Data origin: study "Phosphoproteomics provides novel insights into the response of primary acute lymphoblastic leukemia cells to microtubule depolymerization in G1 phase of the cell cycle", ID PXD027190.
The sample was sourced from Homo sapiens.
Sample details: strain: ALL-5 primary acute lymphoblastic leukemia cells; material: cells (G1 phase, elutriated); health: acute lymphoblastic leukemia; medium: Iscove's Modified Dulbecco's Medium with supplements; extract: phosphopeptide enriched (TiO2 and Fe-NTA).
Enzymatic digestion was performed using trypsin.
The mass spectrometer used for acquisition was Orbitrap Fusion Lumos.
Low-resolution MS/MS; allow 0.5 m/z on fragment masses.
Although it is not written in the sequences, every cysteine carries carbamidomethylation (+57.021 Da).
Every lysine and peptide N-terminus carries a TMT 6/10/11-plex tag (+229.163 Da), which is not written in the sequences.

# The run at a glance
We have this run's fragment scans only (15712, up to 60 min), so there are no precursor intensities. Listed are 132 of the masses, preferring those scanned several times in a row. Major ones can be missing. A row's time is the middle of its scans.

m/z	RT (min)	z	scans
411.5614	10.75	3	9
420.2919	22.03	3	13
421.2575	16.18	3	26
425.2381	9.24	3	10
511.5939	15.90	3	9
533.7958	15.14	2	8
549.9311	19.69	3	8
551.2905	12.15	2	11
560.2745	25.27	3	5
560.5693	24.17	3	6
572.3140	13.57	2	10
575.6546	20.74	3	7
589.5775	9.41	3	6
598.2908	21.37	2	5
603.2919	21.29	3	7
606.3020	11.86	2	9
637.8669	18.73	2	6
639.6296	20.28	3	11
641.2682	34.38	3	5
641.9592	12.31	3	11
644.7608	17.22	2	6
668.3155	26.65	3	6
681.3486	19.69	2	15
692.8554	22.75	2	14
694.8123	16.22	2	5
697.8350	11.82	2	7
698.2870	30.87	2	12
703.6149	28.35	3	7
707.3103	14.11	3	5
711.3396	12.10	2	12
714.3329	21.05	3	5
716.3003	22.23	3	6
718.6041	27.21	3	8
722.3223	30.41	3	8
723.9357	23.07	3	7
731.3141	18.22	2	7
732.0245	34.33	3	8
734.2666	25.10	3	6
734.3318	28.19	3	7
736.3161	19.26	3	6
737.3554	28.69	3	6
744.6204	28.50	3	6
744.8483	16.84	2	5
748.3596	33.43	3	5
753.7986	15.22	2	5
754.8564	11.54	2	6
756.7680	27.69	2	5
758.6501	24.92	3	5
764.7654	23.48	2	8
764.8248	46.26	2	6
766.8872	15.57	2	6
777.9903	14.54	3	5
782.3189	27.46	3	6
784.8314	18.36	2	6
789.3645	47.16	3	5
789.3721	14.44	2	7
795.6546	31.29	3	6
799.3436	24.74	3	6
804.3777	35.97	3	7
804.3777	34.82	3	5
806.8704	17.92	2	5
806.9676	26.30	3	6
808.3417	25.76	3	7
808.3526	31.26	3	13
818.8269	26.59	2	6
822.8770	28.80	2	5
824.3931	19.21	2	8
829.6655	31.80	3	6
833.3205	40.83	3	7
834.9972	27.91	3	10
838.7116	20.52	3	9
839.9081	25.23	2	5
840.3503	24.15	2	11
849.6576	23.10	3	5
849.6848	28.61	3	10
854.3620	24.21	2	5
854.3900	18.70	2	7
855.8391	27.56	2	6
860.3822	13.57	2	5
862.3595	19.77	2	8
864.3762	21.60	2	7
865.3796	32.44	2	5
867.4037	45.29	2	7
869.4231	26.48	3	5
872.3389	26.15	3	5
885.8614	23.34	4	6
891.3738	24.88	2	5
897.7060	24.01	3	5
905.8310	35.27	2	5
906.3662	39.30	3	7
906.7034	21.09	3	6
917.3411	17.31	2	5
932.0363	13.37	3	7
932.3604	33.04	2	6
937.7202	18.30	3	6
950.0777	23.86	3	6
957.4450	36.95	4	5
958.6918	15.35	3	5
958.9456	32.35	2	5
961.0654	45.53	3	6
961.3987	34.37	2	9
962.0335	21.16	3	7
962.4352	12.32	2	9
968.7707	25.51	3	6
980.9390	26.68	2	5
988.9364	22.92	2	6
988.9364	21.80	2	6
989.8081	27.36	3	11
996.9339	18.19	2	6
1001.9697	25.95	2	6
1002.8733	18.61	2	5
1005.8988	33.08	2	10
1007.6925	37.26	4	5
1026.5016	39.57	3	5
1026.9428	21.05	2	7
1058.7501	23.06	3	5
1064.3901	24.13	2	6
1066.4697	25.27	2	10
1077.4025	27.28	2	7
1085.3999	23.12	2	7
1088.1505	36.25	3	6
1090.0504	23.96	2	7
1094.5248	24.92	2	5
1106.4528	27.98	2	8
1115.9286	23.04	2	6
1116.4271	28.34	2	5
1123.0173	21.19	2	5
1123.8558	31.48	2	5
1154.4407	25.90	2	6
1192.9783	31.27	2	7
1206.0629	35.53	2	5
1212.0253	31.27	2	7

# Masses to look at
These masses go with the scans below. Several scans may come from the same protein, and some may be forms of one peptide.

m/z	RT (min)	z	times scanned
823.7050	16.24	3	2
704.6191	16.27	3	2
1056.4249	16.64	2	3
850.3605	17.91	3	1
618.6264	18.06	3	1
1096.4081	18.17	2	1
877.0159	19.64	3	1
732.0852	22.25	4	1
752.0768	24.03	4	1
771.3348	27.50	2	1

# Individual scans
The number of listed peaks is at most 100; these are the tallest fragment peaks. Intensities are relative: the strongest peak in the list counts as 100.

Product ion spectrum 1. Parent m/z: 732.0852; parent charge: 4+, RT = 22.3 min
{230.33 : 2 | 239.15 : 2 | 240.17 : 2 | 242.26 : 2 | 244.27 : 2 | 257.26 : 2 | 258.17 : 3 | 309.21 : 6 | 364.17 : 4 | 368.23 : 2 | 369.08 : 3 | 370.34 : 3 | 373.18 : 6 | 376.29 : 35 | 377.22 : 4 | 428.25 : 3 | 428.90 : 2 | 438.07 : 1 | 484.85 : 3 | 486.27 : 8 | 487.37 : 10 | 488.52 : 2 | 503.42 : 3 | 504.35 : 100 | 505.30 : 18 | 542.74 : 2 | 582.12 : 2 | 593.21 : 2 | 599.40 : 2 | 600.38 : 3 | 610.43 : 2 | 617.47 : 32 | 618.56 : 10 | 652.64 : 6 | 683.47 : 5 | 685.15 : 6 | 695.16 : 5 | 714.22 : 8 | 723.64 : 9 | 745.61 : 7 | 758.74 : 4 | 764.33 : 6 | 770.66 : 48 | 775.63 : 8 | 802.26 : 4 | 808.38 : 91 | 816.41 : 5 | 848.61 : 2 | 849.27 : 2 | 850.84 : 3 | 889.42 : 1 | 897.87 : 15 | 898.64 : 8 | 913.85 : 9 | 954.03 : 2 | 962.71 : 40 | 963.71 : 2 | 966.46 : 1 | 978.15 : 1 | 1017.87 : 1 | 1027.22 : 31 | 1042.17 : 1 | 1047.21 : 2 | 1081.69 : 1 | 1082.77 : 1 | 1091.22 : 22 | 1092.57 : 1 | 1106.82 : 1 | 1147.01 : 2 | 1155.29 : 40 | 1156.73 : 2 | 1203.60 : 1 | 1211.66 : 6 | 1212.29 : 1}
Proposed sequence: YQEDS[+79.9663]DPERSDYEEQQLQK
Assignment confidence: possible
Runners-up: Y[+79.9663]QEDSDPERSDYEEQQLQK [unlikely]; YQEDSDPERS[+79.9663]DYEEQQLQK [unlikely]
The site of the modification is ambiguous.
Explained peaks for the first candidate:
309.21	y3 2+
376.29	y1
377.22	y1 13C
486.27	y2-H2O
487.37	y2-NH3
488.52	y2-NH3 13C
504.35	y2
505.30	y2 13C
600.38	y3-NH3
617.47	y3
618.56	y3 13C
745.61	y4
758.74	b10 2+
816.41	b11 2+
849.27	b12-H3PO4 2+
897.87	b12 2+
913.85	b13-H3PO4 2+
962.71	b13 2+
1027.22	b14 2+
1047.21	b6
1091.22	b15 2+
1155.29	b16 2+
1211.66	b17 2+

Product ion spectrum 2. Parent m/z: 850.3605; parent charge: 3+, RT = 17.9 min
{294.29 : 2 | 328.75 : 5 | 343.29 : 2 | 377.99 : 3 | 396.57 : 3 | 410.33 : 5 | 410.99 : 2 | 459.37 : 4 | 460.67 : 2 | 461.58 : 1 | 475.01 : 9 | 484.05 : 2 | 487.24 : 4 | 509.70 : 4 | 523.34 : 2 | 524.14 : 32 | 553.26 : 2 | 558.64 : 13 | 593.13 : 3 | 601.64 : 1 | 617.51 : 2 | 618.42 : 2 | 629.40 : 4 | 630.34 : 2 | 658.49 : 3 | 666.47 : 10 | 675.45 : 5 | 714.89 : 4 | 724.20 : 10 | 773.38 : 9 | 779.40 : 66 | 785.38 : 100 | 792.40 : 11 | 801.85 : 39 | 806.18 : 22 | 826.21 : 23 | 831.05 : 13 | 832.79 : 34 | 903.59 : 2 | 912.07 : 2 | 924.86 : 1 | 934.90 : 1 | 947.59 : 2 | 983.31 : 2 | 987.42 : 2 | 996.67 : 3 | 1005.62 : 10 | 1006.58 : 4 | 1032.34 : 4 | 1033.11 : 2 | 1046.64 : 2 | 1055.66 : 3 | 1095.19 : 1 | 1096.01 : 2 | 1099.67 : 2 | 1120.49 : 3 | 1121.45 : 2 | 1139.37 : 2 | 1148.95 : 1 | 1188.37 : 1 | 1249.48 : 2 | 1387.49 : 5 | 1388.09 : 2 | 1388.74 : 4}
Proposed sequence: KS[+79.9663]YESS[+79.9663]EDCSEAAGSPAR
Assignment confidence: possible
Runners-up: KS[+79.9663]YES[+79.9663]SEDCSEAAGSPAR [possible]
The site of the modification is ambiguous.
Explained peaks for the first candidate:
328.75	b2-H3PO4 2+
343.29	y3
377.99	b2 2+
410.33	b3-H3PO4 2+
459.37	b3 2+
475.01	b4-H3PO4 2+
487.24	y5
524.14	b4 2+
558.64	y6 or b5-H2O 2+
629.40	y7
630.34	y7 13C
666.47	b7-H3PO4 2+
724.20	b8-H3PO4 2+
912.07	b11-H3PO4 2+
996.67	b12 2+
1005.62	y10
1006.58	y10 13C
1032.34	b13 2+
1046.64	b4
1120.49	y11
1121.45	y11 13C
1139.37	b17-H3PO4 2+

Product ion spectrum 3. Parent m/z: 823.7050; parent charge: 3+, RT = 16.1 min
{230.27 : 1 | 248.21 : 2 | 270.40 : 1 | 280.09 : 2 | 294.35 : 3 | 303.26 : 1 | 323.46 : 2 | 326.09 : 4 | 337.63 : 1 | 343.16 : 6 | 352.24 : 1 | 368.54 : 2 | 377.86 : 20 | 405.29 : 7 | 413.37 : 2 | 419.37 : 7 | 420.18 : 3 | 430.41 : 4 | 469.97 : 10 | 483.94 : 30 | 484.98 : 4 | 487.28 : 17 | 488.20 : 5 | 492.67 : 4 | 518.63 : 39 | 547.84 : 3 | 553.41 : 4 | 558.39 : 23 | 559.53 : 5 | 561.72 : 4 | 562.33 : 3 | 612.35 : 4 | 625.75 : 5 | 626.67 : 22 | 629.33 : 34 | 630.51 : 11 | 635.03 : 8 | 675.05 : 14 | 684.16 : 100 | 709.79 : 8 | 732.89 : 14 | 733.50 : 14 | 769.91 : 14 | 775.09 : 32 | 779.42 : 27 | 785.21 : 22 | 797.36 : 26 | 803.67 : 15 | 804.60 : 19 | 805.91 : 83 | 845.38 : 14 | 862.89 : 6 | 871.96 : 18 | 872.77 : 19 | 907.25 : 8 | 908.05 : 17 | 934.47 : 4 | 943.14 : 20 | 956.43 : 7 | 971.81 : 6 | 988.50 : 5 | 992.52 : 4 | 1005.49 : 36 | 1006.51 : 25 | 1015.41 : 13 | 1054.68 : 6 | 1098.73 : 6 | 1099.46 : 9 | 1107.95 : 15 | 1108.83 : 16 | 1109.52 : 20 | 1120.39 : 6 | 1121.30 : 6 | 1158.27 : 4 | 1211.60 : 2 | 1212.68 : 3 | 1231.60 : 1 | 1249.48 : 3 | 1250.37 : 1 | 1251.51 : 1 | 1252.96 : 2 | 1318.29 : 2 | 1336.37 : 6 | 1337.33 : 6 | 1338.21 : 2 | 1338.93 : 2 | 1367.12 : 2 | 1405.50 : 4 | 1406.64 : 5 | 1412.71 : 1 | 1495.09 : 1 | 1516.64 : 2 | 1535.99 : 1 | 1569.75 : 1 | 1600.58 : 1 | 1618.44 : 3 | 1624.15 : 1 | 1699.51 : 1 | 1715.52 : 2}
Proposed sequence: KSYES[+79.9663]SEDCSEAAGSPAR
Assignment confidence: likely
Runners-up: KSYESS[+79.9663]EDCSEAAGSPAR [unlikely]
The site of the modification is ambiguous.
Explained peaks for the first candidate:
294.35	b1 2+
343.16	y3
419.37	b3 2+
430.41	y4
483.94	b4 2+
487.28	y5
488.20	y5 13C
518.63	b5-H3PO4 2+
558.39	y6
561.72	b6-H3PO4 2+
612.35	y7-NH3
626.67	b7-H3PO4 2+
629.33	y7
630.51	y7 13C
684.16	b8-H3PO4 2+
732.89	b8 2+
845.38	y9
871.96	b11-H3PO4 2+
907.25	b12-H3PO4 2+
943.14	b13-H3PO4 2+
956.43	b12 2+
971.81	b14-H3PO4 2+
988.50	y10-NH3
1005.49	y10
1006.51	y10 13C
1015.41	b15-H3PO4 2+
1099.46	b17-H3PO4 2+
1120.39	y11
1121.30	y11 13C
1249.48	y12
1250.37	y12 13C
1405.50	y14-H3PO4
1406.64	y14-H3PO4 13C

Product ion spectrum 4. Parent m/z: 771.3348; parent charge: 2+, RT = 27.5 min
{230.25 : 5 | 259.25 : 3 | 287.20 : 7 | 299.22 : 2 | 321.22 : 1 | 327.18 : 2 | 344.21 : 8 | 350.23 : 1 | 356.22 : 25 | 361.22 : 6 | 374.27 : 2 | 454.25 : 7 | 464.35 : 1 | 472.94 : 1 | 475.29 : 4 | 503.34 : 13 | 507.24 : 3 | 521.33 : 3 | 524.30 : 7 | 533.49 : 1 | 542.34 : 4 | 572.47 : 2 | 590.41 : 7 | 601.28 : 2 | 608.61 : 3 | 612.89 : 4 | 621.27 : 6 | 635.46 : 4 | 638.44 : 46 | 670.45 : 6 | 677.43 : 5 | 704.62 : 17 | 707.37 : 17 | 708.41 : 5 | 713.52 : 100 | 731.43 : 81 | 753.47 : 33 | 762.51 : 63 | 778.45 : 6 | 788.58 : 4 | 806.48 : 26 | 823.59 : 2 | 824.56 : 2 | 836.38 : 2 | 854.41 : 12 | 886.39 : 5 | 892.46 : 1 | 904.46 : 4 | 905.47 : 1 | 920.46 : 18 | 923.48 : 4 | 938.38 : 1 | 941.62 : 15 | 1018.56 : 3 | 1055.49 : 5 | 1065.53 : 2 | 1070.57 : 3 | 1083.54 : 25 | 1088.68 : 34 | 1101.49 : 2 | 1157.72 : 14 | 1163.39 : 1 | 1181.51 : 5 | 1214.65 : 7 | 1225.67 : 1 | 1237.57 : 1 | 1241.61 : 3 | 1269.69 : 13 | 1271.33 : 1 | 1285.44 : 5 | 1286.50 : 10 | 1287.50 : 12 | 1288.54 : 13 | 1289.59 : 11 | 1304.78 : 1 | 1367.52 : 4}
Proposed sequence: GS[+79.9663]FSSENYWR
Assignment confidence: confident
Explained peaks:
259.25	a1
287.20	b1
344.21	y2-NH3
356.22	b2-H3PO4
361.22	y2
454.25	b2
503.34	b3-H3PO4
507.24	y3-NH3
524.30	y3
590.41	b4-H3PO4
621.27	y4-NH3
638.44	y4
670.45	b4-H2O
677.43	b5-H3PO4
762.51	prec-H2O 2+
806.48	b6-H3PO4
836.38	y6-H2O
854.41	y6
886.39	b6-H2O
904.46	b6
905.47	b6 13C
920.46	b7-H3PO4
923.48	y7-H2O
941.62	y7
1018.56	b7
1070.57	y8-H2O
1083.54	b8-H3PO4
1088.68	y8
1157.72	y9-H3PO4
1181.51	b8
1269.69	b9-H3PO4
1367.52	b9

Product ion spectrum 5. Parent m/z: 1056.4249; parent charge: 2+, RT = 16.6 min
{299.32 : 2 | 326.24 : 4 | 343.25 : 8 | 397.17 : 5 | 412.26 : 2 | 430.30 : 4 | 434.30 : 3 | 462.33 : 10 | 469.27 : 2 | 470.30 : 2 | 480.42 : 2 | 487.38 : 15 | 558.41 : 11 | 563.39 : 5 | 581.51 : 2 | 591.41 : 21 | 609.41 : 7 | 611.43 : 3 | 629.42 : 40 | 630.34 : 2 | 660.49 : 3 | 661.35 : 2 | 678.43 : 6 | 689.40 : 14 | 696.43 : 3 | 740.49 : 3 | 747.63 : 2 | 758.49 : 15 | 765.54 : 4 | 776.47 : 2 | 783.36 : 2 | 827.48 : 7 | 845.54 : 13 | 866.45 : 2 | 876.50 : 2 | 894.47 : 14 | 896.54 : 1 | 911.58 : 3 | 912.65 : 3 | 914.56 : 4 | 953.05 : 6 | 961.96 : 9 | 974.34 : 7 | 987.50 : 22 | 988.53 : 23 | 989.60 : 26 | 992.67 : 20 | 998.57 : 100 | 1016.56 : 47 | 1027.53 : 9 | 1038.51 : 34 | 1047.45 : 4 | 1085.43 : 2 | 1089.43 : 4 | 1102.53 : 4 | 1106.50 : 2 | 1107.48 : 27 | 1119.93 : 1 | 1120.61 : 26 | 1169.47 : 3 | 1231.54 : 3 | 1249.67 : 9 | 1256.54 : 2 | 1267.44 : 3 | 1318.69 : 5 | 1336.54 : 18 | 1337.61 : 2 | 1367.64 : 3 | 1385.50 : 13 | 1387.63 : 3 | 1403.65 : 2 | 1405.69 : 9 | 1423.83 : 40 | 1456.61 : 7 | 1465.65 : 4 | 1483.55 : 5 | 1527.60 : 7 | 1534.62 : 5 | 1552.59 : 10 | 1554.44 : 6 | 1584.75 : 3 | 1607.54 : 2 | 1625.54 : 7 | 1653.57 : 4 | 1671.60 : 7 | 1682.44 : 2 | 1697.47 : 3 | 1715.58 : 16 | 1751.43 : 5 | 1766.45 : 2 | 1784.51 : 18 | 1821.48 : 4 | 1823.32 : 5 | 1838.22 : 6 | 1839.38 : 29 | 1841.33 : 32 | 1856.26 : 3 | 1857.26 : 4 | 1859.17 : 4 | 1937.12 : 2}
Proposed sequence: S[+79.9663]YESSEDCSEAAGSPAR
Assignment confidence: probable
Explained peaks:
326.24	y3-NH3
343.25	y3
397.17	b1
430.30	y4
462.33	b2-H3PO4
469.27	y5-H2O
487.38	y5
558.41	y6
591.41	b3-H3PO4
611.43	y7-H2O
629.42	y7
630.34	y7 13C
678.43	b4-H3PO4
689.40	b3
740.49	y8-H2O
758.49	y8
765.54	b5-H3PO4
776.47	b4
827.48	y9-H2O
845.54	y9
894.47	b6-H3PO4
987.50	y10-H2O
988.53	y10-NH3
992.67	b6
1089.43	b7-H2O
1102.53	y11-H2O
1107.48	b7
1120.61	y11
1169.47	b8-H3PO4
1231.54	y12-H2O
1249.67	y12
1256.54	b9-H3PO4
1267.44	b8
1318.69	y13-H2O
1336.54	b9-H2O or y13
1385.50	b10-H3PO4
1405.69	y14-H2O
1423.83	y14
1456.61	b11-H3PO4
1465.65	b10-H2O
1483.55	b10
1527.60	b12-H3PO4
1534.62	y15-H2O
1552.59	y15
1584.75	b13-H3PO4

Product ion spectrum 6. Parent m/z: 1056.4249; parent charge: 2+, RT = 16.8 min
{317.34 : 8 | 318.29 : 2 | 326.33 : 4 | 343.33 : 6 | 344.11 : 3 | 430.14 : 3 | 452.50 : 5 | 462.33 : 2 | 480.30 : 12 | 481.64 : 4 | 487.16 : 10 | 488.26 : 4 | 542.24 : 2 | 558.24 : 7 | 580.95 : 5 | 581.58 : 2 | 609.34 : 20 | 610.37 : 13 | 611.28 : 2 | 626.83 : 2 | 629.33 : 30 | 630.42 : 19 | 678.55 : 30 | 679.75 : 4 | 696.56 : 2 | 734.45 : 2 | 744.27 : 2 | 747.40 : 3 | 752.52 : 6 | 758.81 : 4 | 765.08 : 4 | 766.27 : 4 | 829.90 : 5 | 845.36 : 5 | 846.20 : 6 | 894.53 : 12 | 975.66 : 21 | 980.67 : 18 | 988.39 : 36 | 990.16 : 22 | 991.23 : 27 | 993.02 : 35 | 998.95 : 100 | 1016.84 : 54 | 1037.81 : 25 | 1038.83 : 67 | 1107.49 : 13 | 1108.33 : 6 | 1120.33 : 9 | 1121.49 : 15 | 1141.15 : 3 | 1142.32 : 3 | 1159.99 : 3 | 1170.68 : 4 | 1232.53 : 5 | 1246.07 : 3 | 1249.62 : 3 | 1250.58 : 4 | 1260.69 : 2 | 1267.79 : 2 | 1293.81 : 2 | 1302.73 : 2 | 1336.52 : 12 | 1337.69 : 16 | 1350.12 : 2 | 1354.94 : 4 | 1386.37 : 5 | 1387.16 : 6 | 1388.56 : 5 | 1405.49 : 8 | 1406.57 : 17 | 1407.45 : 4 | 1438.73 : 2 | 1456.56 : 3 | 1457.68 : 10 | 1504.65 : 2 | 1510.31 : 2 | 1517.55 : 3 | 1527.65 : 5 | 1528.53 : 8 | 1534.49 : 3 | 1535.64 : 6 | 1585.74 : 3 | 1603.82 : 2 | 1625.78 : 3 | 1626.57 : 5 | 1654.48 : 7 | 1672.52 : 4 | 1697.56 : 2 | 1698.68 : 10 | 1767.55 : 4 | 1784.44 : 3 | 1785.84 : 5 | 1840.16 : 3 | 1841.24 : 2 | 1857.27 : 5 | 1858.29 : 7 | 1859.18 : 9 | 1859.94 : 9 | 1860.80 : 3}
Same precursor as scan 5 and at about the same time. A modification may sit on another residue here, which would move the fragments between the two sites. Recurring here: scan 5's b7, y3, y4, y5, y6, y7, y11 and y12.
Proposed sequence: SYESS[+79.9663]EDCSEAAGSPAR
Assignment confidence: possible
Runners-up: SYES[+79.9663]SEDCSEAAGSPAR [possible]
The site of the modification is ambiguous.
Explained peaks for the first candidate:
317.34	b1
343.33	y3
430.14	y4
462.33	b2-H2O
480.30	b2
487.16	y5
488.26	y5 13C
558.24	y6
609.34	b3
629.33	y7
894.53	b6-H3PO4
988.39	y10-NH3
1107.49	b7
1108.33	b7 13C
1120.33	y11
1232.53	y12-NH3
1249.62	y12
1336.52	b9-H2O
1456.56	b11-H3PO4
1527.65	b12-H3PO4

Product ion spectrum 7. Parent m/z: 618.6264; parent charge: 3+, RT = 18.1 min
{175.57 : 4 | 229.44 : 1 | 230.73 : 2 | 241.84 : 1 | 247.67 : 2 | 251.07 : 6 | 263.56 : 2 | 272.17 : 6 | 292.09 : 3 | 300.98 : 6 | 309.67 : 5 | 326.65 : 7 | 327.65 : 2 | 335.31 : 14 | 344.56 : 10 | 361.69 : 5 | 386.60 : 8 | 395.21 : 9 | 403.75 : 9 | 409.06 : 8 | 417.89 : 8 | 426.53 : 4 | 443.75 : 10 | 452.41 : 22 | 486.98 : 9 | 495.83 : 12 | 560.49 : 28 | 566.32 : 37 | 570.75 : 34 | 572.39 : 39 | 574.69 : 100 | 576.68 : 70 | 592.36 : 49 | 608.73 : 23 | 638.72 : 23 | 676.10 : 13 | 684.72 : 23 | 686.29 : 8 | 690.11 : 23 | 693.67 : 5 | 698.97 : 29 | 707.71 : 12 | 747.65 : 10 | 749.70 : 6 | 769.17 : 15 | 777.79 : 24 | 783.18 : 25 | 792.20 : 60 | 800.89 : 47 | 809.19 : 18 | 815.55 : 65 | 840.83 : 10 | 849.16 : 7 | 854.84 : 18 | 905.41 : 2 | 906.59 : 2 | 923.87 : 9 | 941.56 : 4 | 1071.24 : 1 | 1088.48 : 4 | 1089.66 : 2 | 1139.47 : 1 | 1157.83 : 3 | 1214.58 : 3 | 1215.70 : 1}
Proposed sequence: RRGS[+79.9663]FSSENYWR
Assignment confidence: likely
Runners-up: RRGSFS[+79.9663]SENYWR [unlikely]; RRGSFSS[+79.9663]ENYWR [unlikely]
The site of the modification is ambiguous.
Explained peaks for the first candidate:
608.73	b8 2+
747.65	b10 2+
815.55	b5-H3PO4
840.83	b11 2+
941.56	y7
1088.48	y8
1089.66	y8 13C
1214.58	y10-H3PO4
1215.70	y10-H3PO4 13C

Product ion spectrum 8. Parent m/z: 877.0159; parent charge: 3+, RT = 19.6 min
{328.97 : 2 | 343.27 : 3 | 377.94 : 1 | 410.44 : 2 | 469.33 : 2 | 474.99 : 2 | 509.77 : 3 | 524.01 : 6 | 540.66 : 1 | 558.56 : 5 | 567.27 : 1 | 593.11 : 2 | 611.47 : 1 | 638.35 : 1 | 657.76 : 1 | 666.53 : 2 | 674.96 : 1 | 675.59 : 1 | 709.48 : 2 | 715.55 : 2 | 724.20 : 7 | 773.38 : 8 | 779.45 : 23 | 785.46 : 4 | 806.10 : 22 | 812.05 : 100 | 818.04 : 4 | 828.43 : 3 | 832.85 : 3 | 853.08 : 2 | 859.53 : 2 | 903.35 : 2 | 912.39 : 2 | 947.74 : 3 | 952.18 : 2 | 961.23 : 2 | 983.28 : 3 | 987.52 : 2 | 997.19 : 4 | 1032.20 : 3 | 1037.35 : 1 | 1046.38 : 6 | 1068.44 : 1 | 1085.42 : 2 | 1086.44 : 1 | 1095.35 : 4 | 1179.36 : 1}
Proposed sequence: KS[+79.9663]YES[+79.9663]SEDCSEAAGS[+79.9663]PAR
Assignment confidence: possible
Runners-up: KS[+79.9663]YESS[+79.9663]EDCSEAAGS[+79.9663]PAR [unlikely]
The site of the modification is ambiguous.
Explained peaks for the first candidate:
343.27	y3
469.33	y5-H3PO4
524.01	b4 2+
558.56	b5-H3PO4 2+
715.55	b7 2+
724.20	b8-H3PO4 2+
947.74	b12-H3PO4 2+
983.28	b13-H3PO4 2+
1032.20	b13 2+
1046.38	b4
1095.35	b15-H3PO4 2+

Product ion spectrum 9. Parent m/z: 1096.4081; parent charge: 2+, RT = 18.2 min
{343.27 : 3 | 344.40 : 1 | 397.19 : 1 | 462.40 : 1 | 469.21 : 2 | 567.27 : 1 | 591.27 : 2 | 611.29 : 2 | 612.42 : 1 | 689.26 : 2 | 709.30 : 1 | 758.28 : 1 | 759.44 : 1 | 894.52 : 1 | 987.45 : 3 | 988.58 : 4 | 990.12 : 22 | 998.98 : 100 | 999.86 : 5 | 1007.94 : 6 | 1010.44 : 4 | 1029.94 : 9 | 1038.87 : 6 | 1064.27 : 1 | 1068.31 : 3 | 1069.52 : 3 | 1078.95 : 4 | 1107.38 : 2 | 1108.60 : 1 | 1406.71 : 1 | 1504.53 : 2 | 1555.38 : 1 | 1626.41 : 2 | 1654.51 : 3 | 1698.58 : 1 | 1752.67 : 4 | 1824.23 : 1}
Against scan 5, this peptide measures about 79.97 Da heavier. The peaks in common include that scan's b1, b3, b7 and y3. Shifted by that mass: that scan's y5 to 567.27, y7 to 709.30.
Proposed sequence: S[+79.9663]YESSEDCSEAAGS[+79.9663]PAR
Assignment confidence: probable
Explained peaks:
343.27	y3
397.19	b1
462.40	b2-H3PO4
469.21	y5-H3PO4
567.27	y5
591.27	b3-H3PO4
611.29	y7-H3PO4
612.42	y7-H3PO4 13C
689.26	b3
709.30	y7
758.28	b4-H2O
894.52	b6-H3PO4
987.45	y10-H3PO4
1068.31	y10-NH3
1107.38	b7
1654.51	a13

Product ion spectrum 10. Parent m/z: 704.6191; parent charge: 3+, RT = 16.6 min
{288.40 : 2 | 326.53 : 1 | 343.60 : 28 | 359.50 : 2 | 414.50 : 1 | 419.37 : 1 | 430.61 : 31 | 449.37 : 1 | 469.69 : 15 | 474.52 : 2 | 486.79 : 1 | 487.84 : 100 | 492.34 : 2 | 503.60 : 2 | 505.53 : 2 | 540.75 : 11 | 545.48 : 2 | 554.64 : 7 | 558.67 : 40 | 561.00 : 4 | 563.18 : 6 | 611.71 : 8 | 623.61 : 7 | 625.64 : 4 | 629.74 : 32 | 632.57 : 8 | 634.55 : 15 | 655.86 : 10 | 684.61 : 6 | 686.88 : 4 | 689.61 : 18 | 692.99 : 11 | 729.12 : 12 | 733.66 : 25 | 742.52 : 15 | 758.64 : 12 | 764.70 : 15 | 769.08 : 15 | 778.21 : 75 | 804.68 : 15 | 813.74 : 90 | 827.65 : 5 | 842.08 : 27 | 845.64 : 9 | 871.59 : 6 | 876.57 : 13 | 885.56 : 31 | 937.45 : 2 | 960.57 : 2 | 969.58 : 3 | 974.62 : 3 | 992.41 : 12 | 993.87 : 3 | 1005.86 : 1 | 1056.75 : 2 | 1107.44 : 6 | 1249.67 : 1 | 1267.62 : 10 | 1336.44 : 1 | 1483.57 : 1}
Proposed sequence: SY[+79.9663]ESSEDCSEAAGSPAR
Assignment confidence: unlikely
Runners-up: SYES[+79.9663]SEDCSEAAGSPAR [unlikely]; S[+79.9663]YESSEDCSEAAGSPAR [unlikely]; SYESS[+79.9663]EDCSEAAGSPAR [unlikely]
The site of the modification is ambiguous.
Explained peaks for the first candidate:
343.60	y3
430.61	y4
469.69	y5-H2O
503.60	y10 2+
540.75	y6-H2O
554.64	b7 2+
558.67	y6
561.00	y11 2+
611.71	y7-H2O
629.74	y7
634.55	b8 2+
689.61	b3
733.66	b10-H2O 2+
742.52	b10 2+
758.64	y8 or b4-H2O
778.21	b11 2+
804.68	b12-H2O 2+
813.74	b12 2+
827.65	y9-H2O
842.08	b13 2+
845.64	y9 or b5-H2O
876.57	b14-H2O 2+
885.56	b14 2+
960.57	b16-H2O 2+
969.58	b16 2+
974.62	b6-H2O
1005.86	y10
1267.62	b8

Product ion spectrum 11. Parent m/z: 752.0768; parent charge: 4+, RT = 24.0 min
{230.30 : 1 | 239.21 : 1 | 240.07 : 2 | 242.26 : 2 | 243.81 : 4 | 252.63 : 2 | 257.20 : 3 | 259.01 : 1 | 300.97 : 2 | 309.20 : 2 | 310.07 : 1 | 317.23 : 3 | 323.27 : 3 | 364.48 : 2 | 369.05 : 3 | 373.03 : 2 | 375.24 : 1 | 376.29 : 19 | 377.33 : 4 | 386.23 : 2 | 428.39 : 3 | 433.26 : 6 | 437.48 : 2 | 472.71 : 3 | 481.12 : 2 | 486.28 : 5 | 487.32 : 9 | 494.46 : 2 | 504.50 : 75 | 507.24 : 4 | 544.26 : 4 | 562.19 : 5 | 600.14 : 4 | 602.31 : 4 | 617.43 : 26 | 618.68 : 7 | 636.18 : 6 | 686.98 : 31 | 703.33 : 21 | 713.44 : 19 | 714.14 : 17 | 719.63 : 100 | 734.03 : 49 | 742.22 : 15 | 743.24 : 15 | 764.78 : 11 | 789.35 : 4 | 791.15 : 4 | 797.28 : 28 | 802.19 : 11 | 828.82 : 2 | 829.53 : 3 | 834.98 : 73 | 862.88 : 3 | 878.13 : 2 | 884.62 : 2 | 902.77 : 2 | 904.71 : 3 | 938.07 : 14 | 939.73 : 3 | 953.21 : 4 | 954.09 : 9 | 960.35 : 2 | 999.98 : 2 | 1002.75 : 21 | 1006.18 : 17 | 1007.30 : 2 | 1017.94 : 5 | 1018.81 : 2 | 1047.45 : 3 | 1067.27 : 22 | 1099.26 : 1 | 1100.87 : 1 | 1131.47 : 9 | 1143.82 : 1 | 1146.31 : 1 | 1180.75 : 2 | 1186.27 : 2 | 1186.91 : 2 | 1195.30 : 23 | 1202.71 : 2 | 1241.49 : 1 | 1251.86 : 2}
Proposed sequence: YQEDS[+79.9663]DPERS[+79.9663]DYEEQQLQK
Assignment confidence: possible
Runners-up: Y[+79.9663]QEDSDPERS[+79.9663]DYEEQQLQK [unlikely]; YQEDS[+79.9663]DPERSDY[+79.9663]EEQQLQK [unlikely]; Y[+79.9663]QEDS[+79.9663]DPERSDYEEQQLQK [unlikely]
The site of the modification is ambiguous.
Explained peaks for the first candidate:
376.29	y1
377.33	y1 13C
486.28	y2-H2O
487.32	y2-NH3
504.50	y2
617.43	y3
938.07	b12 2+
1002.75	y6 or b13 2+
1017.94	b14-H3PO4 2+
1047.45	b6
1067.27	b14 2+
1195.30	b16 2+
1202.71	b17-H3PO4 2+

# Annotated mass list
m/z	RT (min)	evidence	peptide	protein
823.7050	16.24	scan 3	KSYES[+79.9663]SEDCSEAAGSPAR (site uncertain)	ALKBH5
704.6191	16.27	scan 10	SY[+79.9663]ESSEDCSEAAGSPAR (site uncertain)	ALKBH5
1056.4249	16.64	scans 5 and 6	S[+79.9663]YESSEDCSEAAGSPAR	ALKBH5
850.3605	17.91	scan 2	KS[+79.9663]YESS[+79.9663]EDCSEAAGSPAR (site uncertain)	ALKBH5
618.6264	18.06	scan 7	RRGS[+79.9663]FSSENYWR (site uncertain)	ALKBH5
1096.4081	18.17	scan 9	S[+79.9663]YESSEDCSEAAGS[+79.9663]PAR	ALKBH5
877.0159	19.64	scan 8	KS[+79.9663]YES[+79.9663]SEDCSEAAGS[+79.9663]PAR (site uncertain)	ALKBH5
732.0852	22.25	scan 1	YQEDS[+79.9663]DPERSDYEEQQLQK (site uncertain)	ALKBH5
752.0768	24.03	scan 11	YQEDS[+79.9663]DPERS[+79.9663]DYEEQQLQK (site uncertain)	ALKBH5
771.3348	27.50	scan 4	GS[+79.9663]FSSENYWR	ALKBH5

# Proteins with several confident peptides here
- Scans 1, 2, 3, 4, 5, 6, 7, 8, 9, 10 and 11: 5 peptides of RNA demethylase ALKBH5 (ALKBH5, Q6P6C2). These scans cover residues 60-78 and 358-387 of its 394 residues.